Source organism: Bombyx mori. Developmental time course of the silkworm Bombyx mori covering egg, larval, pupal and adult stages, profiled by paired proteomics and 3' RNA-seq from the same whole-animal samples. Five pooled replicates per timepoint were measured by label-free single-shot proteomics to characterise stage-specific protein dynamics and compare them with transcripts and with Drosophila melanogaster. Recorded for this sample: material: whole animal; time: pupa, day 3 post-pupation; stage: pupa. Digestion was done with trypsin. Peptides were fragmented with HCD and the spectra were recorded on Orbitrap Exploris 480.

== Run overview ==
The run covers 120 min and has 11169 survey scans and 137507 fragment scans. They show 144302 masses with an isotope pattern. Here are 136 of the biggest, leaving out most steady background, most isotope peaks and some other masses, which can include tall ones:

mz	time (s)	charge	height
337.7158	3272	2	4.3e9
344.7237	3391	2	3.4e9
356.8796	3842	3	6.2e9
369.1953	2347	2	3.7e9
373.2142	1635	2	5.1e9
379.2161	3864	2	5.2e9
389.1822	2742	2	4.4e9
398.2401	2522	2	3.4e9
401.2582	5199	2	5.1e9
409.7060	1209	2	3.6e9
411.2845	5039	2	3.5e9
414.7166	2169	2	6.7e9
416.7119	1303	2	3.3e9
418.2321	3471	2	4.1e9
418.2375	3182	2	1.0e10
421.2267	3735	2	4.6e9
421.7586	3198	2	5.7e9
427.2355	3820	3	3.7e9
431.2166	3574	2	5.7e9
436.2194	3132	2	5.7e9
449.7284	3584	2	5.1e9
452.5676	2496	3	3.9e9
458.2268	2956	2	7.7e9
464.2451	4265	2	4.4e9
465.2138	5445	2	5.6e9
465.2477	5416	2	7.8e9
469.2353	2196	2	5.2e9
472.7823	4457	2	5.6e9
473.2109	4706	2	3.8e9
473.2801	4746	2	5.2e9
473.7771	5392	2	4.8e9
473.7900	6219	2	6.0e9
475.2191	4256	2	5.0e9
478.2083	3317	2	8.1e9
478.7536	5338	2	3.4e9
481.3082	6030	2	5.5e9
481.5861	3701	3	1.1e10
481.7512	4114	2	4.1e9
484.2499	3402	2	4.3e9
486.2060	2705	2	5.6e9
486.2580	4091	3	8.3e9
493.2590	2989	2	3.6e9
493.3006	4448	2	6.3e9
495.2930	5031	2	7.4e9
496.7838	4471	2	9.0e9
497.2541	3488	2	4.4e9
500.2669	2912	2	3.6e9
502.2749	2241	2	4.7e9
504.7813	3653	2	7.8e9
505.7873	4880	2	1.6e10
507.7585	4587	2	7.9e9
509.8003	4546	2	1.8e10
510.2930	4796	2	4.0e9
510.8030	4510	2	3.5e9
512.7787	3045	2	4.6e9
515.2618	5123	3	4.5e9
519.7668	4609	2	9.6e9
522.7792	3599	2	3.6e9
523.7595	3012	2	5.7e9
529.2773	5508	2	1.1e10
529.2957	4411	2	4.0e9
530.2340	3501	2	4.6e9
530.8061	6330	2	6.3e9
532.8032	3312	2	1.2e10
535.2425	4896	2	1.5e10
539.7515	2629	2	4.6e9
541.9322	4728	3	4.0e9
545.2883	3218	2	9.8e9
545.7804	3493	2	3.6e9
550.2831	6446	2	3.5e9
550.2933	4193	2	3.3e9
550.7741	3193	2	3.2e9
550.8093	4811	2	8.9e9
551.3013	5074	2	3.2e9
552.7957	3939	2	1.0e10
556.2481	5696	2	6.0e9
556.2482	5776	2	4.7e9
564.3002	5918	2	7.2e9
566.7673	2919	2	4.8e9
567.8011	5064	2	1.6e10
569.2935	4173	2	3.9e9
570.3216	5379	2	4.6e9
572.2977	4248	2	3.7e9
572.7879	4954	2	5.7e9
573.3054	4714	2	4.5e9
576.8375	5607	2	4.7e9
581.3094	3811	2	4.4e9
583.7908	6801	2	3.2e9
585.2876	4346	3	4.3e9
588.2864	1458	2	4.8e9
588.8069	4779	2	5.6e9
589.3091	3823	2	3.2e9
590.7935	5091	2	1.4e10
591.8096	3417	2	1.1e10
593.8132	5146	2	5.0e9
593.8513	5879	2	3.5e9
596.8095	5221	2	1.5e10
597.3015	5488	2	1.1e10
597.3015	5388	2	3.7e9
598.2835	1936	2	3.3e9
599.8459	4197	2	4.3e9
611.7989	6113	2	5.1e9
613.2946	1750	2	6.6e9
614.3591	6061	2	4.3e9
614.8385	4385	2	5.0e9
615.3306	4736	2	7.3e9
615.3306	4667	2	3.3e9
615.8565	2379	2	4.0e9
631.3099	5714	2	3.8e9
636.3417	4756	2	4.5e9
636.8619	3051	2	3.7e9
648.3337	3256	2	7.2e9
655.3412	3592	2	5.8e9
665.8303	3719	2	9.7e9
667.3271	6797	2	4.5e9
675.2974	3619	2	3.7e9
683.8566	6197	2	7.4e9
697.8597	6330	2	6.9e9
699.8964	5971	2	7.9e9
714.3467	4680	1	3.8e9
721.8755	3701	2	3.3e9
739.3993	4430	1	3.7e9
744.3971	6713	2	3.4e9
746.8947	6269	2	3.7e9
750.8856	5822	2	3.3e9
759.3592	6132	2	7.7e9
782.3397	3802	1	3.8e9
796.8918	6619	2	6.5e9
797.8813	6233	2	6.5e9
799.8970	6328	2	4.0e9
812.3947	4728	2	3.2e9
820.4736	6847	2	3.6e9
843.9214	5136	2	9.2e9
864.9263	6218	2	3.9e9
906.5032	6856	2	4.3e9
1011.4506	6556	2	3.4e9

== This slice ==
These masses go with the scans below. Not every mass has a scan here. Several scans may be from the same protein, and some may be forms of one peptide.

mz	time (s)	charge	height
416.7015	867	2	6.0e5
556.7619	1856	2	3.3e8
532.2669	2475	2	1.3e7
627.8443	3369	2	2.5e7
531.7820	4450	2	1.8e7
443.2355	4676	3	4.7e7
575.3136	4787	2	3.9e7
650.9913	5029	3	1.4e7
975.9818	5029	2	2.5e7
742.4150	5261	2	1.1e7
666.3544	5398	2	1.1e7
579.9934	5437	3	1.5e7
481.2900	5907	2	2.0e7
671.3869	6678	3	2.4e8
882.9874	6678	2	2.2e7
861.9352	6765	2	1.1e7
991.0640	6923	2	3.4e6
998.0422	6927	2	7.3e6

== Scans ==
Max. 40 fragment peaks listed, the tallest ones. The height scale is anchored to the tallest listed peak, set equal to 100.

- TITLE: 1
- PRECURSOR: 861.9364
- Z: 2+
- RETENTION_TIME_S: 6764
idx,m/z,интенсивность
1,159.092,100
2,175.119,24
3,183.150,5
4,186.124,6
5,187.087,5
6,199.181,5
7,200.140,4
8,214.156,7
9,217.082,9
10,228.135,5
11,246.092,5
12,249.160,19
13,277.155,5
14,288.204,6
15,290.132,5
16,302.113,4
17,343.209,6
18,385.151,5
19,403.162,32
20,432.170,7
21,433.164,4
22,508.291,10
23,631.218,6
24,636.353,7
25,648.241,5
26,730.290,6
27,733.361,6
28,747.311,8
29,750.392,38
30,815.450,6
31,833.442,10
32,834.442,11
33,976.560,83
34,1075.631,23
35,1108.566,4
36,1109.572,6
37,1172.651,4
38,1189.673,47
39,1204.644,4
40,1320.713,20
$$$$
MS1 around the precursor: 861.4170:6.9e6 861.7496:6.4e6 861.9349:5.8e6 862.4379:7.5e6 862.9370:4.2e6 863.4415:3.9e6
Peptide call: TDWMNVLINQGYLR, 0.99
Fragment assignments: 175.119 y1+, 288.204 y2+, 508.291 y4+, 636.353 y5+, 750.392 y6+, 976.560 y8+, 1075.631 y9+, 1189.673 y10+, 1320.713 y11+, 217.082 b2+, 403.162 b3+, 648.241 b5+, 747.311 b6+, 733.361 y6-NH3+, 1172.651 y10-NH3+, 385.151 b3-H2O+, 631.218 b5-NH3+, 730.290 b6-NH3+, 200.140 int(IN-CO), 228.135 int(IN), 246.092 int(MN), 249.160 int(YL-CO), 277.155 int(YL), 302.113 int(DW), 432.170 int(WMN), 159.092 W immonium

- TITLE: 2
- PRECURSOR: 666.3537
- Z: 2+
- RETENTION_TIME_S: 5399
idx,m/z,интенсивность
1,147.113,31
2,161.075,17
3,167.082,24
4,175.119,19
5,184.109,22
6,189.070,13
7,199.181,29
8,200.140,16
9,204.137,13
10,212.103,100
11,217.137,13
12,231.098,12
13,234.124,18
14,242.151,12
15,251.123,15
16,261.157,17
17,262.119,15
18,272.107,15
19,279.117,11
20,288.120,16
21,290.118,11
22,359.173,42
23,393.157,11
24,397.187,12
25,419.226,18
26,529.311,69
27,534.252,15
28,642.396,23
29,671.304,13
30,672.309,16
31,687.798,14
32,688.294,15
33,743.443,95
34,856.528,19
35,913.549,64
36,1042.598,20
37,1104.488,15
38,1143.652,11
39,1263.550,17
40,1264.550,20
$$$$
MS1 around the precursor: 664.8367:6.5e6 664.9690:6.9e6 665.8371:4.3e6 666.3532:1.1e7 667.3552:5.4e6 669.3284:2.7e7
Peptide call: GMTEGITLPSIGR, 0.99
Fragment assignments: 175.119 y1+, 529.311 y5+, 642.396 y6+, 743.443 y7+, 856.528 y8+, 913.549 y9+, 1042.598 y10+, 189.070 b2+, 290.118 b3+, 272.107 b3-H2O+, 672.309 b7-H2O+, 161.075 a2+, 262.119 a3+, 231.098 int(TE), 288.120 int(TEG)

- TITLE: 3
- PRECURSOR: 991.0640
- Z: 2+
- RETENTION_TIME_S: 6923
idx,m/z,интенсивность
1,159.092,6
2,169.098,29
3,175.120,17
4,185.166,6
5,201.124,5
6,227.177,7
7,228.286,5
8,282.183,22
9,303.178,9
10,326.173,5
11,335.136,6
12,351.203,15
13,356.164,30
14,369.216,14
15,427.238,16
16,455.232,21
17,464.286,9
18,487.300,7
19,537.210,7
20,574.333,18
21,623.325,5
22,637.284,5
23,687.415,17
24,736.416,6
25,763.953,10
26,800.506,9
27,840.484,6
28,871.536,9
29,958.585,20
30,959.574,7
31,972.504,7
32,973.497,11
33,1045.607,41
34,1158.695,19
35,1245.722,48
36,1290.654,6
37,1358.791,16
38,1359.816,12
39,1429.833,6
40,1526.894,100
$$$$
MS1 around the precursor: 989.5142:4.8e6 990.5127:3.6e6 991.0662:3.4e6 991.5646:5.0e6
Peptide call: [-17.0265]-QMLVPALSLSSALLSALGAR, 0.99
Fragment assignments: 175.120 y1+, 303.178 y3+, 487.300 y5+, 574.333 y6+, 687.415 y7+, 800.506 y8+, 871.536 y9+, 958.585 y10+, 1045.607 y11+, 1158.695 y12+, 1245.722 y13+, 1358.791 y14+, 1429.833 y15+, 1526.894 y16+, 763.953 y16++, 356.164 b3+, 455.232 b4+, 623.325 b6+, 736.416 b7+, 427.238 a4+, 169.098 int(PA), 201.124 int(LS), 227.177 int(LL), 282.183 int(PAL), 369.216 int(PALS)

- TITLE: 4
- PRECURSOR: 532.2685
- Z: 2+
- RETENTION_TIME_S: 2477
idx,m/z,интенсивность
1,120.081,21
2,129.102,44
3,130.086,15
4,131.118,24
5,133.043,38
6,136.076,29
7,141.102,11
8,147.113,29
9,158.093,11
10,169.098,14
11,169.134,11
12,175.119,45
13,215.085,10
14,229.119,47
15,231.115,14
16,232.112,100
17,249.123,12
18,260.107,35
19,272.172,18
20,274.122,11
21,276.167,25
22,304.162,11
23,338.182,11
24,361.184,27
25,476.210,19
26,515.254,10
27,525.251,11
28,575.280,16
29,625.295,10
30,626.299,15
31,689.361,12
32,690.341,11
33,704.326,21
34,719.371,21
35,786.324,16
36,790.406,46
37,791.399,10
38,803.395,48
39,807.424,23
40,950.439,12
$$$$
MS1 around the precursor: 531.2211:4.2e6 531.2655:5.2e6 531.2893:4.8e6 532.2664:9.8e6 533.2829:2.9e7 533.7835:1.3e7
Peptide call: LC[+57.0215]ATLNDTR, 0.75
Fragment assignments: 175.119 y1+, 276.167 y2+, 719.371 y6+, 790.406 y7+, 950.439 y8+, 274.122 b2+, 158.093 y1-NH3+, 133.043 C(cam) immonium

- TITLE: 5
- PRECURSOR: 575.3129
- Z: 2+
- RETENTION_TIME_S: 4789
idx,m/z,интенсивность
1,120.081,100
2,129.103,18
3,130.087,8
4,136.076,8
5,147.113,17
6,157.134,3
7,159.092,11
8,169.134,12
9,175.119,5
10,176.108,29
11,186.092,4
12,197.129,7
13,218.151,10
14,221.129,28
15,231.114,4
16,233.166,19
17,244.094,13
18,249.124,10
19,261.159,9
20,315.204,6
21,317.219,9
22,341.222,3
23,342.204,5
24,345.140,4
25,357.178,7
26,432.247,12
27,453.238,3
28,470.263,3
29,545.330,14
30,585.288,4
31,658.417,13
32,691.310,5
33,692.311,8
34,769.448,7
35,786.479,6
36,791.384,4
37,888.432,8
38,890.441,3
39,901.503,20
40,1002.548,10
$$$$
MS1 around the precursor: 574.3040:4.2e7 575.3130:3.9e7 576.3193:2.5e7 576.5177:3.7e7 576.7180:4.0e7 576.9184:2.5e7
Peptide call: FTDQLLDVAK, 0.99
Fragment assignments: 147.113 y1+, 218.151 y2+, 317.219 y3+, 432.247 y4+, 545.330 y5+, 658.417 y6+, 786.479 y7+, 901.503 y8+, 1002.548 y9+, 249.124 b2+, 129.103 y1-H2O+, 130.087 y1-NH3+, 769.448 y7-NH3+, 231.114 b2-H2O+, 221.129 a2+, 244.094 int(DQ), 342.204 int(LLD), 345.140 int(TDQ), 357.178 int(DQL), 470.263 int(DQLL), 120.081 F immonium

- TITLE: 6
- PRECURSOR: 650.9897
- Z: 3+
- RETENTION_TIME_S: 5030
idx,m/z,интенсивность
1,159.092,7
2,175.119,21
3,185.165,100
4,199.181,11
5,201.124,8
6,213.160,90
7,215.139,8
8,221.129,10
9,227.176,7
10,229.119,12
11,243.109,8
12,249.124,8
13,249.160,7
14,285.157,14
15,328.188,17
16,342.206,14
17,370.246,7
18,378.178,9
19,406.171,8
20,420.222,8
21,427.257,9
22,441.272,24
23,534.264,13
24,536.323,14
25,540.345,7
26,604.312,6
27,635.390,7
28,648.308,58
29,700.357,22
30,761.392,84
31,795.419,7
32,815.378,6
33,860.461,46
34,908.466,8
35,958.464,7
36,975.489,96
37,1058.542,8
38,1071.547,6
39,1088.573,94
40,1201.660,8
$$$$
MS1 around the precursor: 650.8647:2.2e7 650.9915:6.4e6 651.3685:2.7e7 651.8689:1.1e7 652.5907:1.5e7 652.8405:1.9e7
Peptide call: VIQNLANENC[+57.0215]C[+57.0215]VFLTR, 0.90
Fragment assignments: 175.119 y1+, 536.323 y4+, 635.390 y5+, 795.419 y6+, 213.160 b2+, 185.165 a2+
Probably mixed in: VLLDVLNNSSAR (2+, m/z 650.87): 420.222 y4+, 441.272 b4+, 534.264 y5+, 540.345 b5+, 648.308 y6+, 761.392 y7+, 860.461 y8+, 975.489 y9+, 1088.573 y10+, 1201.660 y11+

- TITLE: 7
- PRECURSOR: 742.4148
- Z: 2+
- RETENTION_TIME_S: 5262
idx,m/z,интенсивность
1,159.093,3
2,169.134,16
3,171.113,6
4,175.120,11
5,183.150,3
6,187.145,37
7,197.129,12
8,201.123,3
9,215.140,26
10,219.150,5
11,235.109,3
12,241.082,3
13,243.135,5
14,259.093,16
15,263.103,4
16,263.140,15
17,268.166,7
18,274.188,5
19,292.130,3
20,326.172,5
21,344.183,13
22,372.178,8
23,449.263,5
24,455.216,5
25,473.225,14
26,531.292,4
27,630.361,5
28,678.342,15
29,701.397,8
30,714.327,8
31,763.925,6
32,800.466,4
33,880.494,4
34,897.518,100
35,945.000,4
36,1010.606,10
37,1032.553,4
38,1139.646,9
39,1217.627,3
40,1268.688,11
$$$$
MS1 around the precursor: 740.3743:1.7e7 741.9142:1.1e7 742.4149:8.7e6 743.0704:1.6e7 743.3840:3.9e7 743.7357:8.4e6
Peptide call: TLEELPVAVQEVR with an M+1 precursor, 0.99
Fragment assignments: 175.120 y1+, 274.188 y2+, 531.292 y4+, 630.361 y5+, 701.397 y6+, 800.466 y7+, 897.518 y8+, 449.263 y8++, 1010.606 y9+, 1139.646 y10+, 1268.688 y11+, 215.140 b2+, 344.183 b3+, 473.225 b4+, 880.494 y8-NH3+, 197.129 b2-H2O+, 326.172 b3-H2O+, 455.216 b4-H2O+, 187.145 a2+, 171.113 int(VA), 241.082 int(EE-H2O), 243.135 int(LE), 259.093 int(EE), 268.166 int(PVA), 372.178 int(LEE)

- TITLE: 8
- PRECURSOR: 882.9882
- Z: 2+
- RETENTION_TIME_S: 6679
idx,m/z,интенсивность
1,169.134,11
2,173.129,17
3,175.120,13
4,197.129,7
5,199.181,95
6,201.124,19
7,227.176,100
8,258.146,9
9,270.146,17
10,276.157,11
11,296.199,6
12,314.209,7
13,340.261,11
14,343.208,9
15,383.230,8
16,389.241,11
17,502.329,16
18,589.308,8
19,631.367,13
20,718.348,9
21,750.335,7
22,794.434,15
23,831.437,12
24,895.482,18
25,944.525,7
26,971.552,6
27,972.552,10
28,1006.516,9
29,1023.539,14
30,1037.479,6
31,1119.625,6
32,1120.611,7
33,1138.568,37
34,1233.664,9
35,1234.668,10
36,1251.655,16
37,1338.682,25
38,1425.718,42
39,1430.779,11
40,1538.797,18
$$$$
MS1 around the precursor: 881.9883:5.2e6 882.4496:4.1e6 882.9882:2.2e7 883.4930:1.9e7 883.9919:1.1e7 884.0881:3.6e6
Peptide call: LLLSSLDQTYELLEK, 0.99
Fragment assignments: 276.157 y2+, 389.241 y3+, 502.329 y4+, 631.367 y5+, 794.434 y6+, 895.482 y7+, 1023.539 y8+, 1138.568 y9+, 1251.655 y10+, 1338.682 y11+, 1425.718 y12+, 1538.797 y13+, 227.176 b2+, 340.261 b3+, 971.552 b9+, 258.146 y2-H2O+, 1006.516 y8-NH3+, 199.181 a2+, 173.129 int(LS-CO), 201.124 int(LS), 296.199 int(LLS-H2O), 314.209 int(LLS)

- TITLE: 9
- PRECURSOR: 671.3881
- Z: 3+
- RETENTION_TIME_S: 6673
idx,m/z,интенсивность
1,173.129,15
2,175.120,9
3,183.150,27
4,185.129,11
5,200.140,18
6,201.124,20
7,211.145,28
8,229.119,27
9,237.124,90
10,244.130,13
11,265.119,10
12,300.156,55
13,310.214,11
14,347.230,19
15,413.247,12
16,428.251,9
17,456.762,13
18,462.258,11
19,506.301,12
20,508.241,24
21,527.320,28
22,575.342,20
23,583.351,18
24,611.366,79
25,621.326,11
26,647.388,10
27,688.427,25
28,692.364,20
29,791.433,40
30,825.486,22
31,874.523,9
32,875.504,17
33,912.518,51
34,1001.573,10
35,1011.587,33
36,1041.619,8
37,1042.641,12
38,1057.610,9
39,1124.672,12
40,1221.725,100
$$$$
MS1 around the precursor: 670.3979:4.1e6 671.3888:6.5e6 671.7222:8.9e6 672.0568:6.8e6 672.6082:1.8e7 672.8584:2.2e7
Peptide call: TYKDIAVPLVSHLIDSLK, 0.75
Fragment assignments: 347.230 y3+, 462.258 y4+, 575.342 y5+, 688.427 y6+, 825.486 y7+, 413.247 y7++, 912.518 y8+, 456.762 y8++, 1011.587 y9+, 506.301 y9++, 1124.672 y10+, 1221.725 y11+, 611.366 y11++, 874.523 y16++, 583.351 y16+++, 265.119 b2+, 508.241 b4+, 621.326 b5+, 692.364 b6+, 791.433 b7+, 1001.573 b9+, 237.124 a2+, 173.129 int(SL-CO), 183.150 int(PL-CO), 185.129 int(IA), 201.124 int(SL), 211.145 int(PL), 229.119 int(DI), 244.130 int(KD), 300.156 int(DIA), 310.214 int(VPL), 428.251 int(KDIA), 647.388 int(PLVSHL)

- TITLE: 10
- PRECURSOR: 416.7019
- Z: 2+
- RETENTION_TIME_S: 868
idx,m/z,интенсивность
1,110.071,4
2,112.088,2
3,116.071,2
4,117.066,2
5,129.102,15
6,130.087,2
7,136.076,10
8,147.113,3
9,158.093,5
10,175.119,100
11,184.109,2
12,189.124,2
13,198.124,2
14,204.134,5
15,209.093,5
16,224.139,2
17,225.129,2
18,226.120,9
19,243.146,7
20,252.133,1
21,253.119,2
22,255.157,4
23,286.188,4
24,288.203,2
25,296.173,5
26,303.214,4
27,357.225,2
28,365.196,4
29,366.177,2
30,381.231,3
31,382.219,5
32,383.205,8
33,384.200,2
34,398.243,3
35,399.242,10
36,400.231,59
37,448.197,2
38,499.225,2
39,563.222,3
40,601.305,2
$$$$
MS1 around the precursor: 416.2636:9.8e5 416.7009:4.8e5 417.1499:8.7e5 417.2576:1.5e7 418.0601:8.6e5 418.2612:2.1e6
Peptide call: unidentified

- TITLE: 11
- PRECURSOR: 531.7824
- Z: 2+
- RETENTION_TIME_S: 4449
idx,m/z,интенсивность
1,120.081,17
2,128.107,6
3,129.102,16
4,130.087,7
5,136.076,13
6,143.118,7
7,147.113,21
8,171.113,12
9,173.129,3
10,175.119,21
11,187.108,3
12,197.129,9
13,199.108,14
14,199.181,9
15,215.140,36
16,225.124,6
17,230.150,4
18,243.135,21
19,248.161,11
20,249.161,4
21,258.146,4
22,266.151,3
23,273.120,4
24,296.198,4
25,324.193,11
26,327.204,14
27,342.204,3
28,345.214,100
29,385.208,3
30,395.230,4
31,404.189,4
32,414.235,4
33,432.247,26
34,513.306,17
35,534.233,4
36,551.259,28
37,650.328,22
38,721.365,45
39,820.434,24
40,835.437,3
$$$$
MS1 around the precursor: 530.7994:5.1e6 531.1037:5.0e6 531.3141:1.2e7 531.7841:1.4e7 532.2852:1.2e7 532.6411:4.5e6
Peptide call: ELVAVFNDR, 0.99
Fragment assignments: 175.119 y1+, 404.189 y3+, 551.259 y4+, 650.328 y5+, 721.365 y6+, 820.434 y7+, 243.135 b2+, 342.204 b3+, 273.120 y2-NH3+, 534.233 y4-NH3+, 225.124 b2-H2O+, 324.193 b3-H2O+, 395.230 b4-H2O+, 215.140 a2+, 143.118 int(VA-CO), 171.113 int(VA), 120.081 F immonium

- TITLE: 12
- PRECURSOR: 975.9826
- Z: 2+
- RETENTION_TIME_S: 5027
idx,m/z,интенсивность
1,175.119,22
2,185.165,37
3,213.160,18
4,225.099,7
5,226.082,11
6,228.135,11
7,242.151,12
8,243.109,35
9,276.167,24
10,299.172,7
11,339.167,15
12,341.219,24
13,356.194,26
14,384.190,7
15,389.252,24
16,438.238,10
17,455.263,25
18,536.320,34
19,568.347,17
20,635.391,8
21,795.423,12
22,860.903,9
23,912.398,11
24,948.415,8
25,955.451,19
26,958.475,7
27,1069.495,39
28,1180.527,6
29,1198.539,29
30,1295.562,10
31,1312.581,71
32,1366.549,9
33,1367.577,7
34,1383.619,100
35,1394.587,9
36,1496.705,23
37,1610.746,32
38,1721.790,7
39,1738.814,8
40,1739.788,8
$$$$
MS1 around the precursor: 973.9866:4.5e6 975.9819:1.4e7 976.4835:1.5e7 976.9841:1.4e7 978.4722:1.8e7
Same neutral mass as scan 6, at another charge and at about the same time. The peaks in common include that scan's b2+, y1+, y4+, y5+ and y6+.
Peptide call: VIQNLANENC[+57.0215]C[+57.0215]VFLTR, 0.99
Fragment assignments: 175.119 y1+, 276.167 y2+, 389.252 y3+, 536.320 y4+, 635.391 y5+, 795.423 y6+, 955.451 y7+, 1069.495 y8+, 1198.539 y9+, 1312.581 y10+, 1383.619 y11+, 1496.705 y12+, 1610.746 y13+, 1738.814 y14+, 213.160 b2+, 341.219 b3+, 455.263 b4+, 568.347 b5+, 1180.527 y9-H2O+, 1295.562 y10-NH3+, 1721.790 y14-NH3+, 860.903 y14-H2O++, 438.238 b4-NH3+, 185.165 a2+, 228.135 int(NL), 242.151 int(IQ), 243.109 int(QN), 299.172 int(NLA), 356.194 int(IQN)

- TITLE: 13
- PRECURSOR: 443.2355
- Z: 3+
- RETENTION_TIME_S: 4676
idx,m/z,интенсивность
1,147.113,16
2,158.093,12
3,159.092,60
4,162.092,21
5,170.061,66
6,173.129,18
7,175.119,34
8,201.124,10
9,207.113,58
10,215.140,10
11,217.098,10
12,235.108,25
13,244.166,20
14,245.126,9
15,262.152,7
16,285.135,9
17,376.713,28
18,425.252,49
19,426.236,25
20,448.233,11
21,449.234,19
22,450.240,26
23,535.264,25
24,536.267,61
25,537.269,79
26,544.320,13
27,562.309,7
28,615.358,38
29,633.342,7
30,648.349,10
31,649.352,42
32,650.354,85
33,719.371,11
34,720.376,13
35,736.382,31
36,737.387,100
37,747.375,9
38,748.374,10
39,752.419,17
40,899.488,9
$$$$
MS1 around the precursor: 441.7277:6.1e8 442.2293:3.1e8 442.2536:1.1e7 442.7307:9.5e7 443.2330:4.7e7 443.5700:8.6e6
Peptide call: WELFHAQQLR, 0.99
Fragment assignments: 175.119 y1+, 544.320 y4+, 615.358 y5+, 752.419 y6+, 376.713 y6++, 899.488 y7+, 158.093 y1-NH3+, 562.309 y9-H2O++, 159.092 W immonium

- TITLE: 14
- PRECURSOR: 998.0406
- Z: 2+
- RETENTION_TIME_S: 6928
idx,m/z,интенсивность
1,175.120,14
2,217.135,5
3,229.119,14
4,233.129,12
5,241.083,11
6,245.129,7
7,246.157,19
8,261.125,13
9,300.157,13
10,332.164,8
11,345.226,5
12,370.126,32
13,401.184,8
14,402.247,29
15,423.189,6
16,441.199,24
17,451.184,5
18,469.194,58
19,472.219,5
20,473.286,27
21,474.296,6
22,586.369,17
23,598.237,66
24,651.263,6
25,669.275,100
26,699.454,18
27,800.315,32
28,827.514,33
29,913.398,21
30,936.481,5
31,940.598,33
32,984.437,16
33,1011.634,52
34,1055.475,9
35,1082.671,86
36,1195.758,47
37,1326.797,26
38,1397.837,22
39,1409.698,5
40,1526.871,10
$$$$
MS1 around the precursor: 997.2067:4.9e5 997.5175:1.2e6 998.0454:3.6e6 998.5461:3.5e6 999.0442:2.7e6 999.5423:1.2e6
Peptide call: [-17.0265]-QEEVEAMIAALQLLAGVAR, 0.90
Fragment assignments: 175.120 y1+, 246.157 y2+, 345.226 y3+, 402.247 y4+, 473.286 y5+, 586.369 y6+, 699.454 y7+, 827.514 y8+, 940.598 y9+, 1011.634 y10+, 1082.671 y11+, 1195.758 y12+, 1326.797 y13+, 1397.837 y14+, 1526.871 y15+, 241.083 b2+, 370.126 b3+, 469.194 b4+, 598.237 b5+, 669.275 b6+, 800.315 b7+, 913.398 b8+, 984.437 b9+, 1055.475 b10+, 1409.698 b13+, 451.184 b4-H2O+, 651.263 b6-H2O+, 441.199 a4+, 229.119 int(EV), 300.157 int(VEA)

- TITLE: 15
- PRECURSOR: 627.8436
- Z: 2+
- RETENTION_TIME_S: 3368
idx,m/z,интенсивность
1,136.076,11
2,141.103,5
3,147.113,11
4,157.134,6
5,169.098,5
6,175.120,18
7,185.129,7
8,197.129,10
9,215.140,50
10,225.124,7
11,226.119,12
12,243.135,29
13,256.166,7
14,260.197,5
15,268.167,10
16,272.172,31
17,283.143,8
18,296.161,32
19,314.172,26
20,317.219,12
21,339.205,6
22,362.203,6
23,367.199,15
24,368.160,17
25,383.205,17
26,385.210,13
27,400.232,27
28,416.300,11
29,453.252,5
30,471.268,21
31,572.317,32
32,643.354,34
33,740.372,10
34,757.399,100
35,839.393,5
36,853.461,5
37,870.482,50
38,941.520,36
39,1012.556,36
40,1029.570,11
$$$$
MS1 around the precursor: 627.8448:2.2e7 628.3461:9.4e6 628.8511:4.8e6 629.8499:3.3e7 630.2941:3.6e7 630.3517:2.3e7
Peptide call: ELAALNATAPQR, 0.99
Fragment assignments: 175.120 y1+, 400.232 y3+, 471.268 y4+, 572.317 y5+, 643.354 y6+, 757.399 y7+, 870.482 y8+, 941.520 y9+, 1012.556 y10+, 243.135 b2+, 314.172 b3+, 385.210 b4+, 383.205 y3-NH3+, 740.372 y7-NH3+, 853.461 y8-NH3+, 225.124 b2-H2O+, 296.161 b3-H2O+, 367.199 b4-H2O+, 215.140 a2+, 141.103 int(AP-CO), 157.134 int(LA-CO), 169.098 int(AP), 185.129 int(LA), 226.119 int(PQ), 256.166 int(LAA)

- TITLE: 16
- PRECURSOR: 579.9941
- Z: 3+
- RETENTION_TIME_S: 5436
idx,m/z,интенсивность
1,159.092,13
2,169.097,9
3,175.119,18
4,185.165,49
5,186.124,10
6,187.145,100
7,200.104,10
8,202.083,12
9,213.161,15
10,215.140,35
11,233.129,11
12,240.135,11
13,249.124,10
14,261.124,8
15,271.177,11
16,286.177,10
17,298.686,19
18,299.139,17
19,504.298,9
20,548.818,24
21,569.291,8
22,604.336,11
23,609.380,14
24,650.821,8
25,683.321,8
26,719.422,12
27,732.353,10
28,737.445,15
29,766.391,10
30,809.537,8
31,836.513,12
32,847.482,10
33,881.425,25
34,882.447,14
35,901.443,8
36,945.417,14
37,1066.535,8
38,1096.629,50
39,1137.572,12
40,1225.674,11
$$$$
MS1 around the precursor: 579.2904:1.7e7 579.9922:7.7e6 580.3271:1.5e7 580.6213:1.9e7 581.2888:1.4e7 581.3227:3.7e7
Peptide call: TLAAGVEPYVQHALLR, 0.99
Fragment assignments: 175.119 y1+, 609.380 y5+, 737.445 y6+, 836.513 y7+, 1096.629 y9+, 548.818 y9++, 1225.674 y10+, 215.140 b2+, 286.177 b3+, 271.177 y2-NH3+, 604.336 y10-H2O++, 187.145 a2+, 200.104 int(AAG), 233.129 int(PY-CO), 261.124 int(PY)

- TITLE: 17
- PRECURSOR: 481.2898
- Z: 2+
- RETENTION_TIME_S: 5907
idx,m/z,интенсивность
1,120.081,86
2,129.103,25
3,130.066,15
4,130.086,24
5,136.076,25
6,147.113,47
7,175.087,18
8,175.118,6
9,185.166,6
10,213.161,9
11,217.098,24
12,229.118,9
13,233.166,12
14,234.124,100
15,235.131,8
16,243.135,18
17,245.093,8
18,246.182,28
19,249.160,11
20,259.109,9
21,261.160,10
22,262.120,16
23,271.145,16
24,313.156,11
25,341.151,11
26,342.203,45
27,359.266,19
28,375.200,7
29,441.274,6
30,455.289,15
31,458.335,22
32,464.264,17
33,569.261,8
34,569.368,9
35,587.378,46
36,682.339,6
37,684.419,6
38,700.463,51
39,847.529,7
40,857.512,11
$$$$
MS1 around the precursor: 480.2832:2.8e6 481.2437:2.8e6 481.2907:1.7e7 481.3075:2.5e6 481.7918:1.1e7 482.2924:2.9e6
Peptide call: NFLEVLVK, 0.99
Fragment assignments: 147.113 y1+, 246.182 y2+, 359.266 y3+, 458.335 y4+, 587.378 y5+, 700.463 y6+, 847.529 y7+, 262.120 b2+, 375.200 b3+, 129.103 y1-H2O+, 130.086 y1-NH3+, 569.368 y5-H2O+, 245.093 b2-NH3+, 234.124 a2+, 185.166 int(VL-CO), 213.161 int(VL), 229.118 int(EV), 233.166 int(FL-CO), 243.135 int(LE), 261.160 int(FL), 342.203 int(LEV), 441.274 int(EVLV), 455.289 int(LEVL), 120.081 F immonium

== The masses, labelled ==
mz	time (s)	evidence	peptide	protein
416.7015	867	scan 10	unassigned	-
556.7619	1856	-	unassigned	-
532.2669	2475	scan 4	LC[+57.0215]ATLNDTR (uncertain)	Nuclear pore complex protein Nup205 (A0A8R2M2J1), if the peptide is right
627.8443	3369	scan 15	ELAALNATAPQR	Nuclear pore complex protein Nup205 (A0A8R2M2J1)
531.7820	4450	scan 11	ELVAVFNDR	Nuclear pore complex protein Nup205 (A0A8R2M2J1)
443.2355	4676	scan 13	WELFHAQQLR	Nuclear pore complex protein Nup205 (A0A8R2M2J1)
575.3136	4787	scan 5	FTDQLLDVAK	Nuclear pore complex protein Nup205 (A0A8R2M2J1)
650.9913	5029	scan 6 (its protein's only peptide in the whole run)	VIQNLANENC[+57.0215]C[+57.0215]VFLTR	G-protein coupled receptors family 2 profile 2 domain-containing protein (A0A8R2ALP7) (rests on one peptide)
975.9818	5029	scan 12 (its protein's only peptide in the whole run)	VIQNLANENC[+57.0215]C[+57.0215]VFLTR	G-protein coupled receptors family 2 profile 2 domain-containing protein (A0A8R2ALP7) (rests on one peptide)
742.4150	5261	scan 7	TLEELPVAVQEVR with an M+1 precursor	Nuclear pore complex protein Nup205 (A0A8R2M2J1)
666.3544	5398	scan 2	GMTEGITLPSIGR	Nuclear pore complex protein Nup205 (A0A8R2M2J1)
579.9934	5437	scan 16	TLAAGVEPYVQHALLR	Nuclear pore complex protein Nup205 (A0A8R2M2J1)
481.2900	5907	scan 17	NFLEVLVK	Nuclear pore complex protein Nup205 (A0A8R2M2J1)
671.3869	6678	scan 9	TYKDIAVPLVSHLIDSLK (uncertain)	-
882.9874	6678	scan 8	LLLSSLDQTYELLEK	Nuclear pore complex protein Nup205 (A0A8R2M2J1)
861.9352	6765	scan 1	TDWMNVLINQGYLR	Nuclear pore complex protein Nup205 (A0A8R2M2J1)
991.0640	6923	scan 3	[-17.0265]-QMLVPALSLSSALLSALGAR	Nuclear pore complex protein Nup205 (A0A8R2M2J1)
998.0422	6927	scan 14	[-17.0265]-QEEVEAMIAALQLLAGVAR	Nuclear pore complex protein Nup205 (A0A8R2M2J1)

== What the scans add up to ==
- Scans 1, 2, 3, 5, 7, 8, 11, 13, 14, 15, 16 and 17: 12 peptides of Nuclear pore complex protein Nup205 (A0A8R2M2J1). These scans cover residues 72-84, 567-585, 693-708, 779-793, 1111-1123, 1127-1136, 1165-1176, 1427-1440, 1533-1552, 1814-1832 and 1840-1847 of its 1858 residues. Scan 4 may belong here too.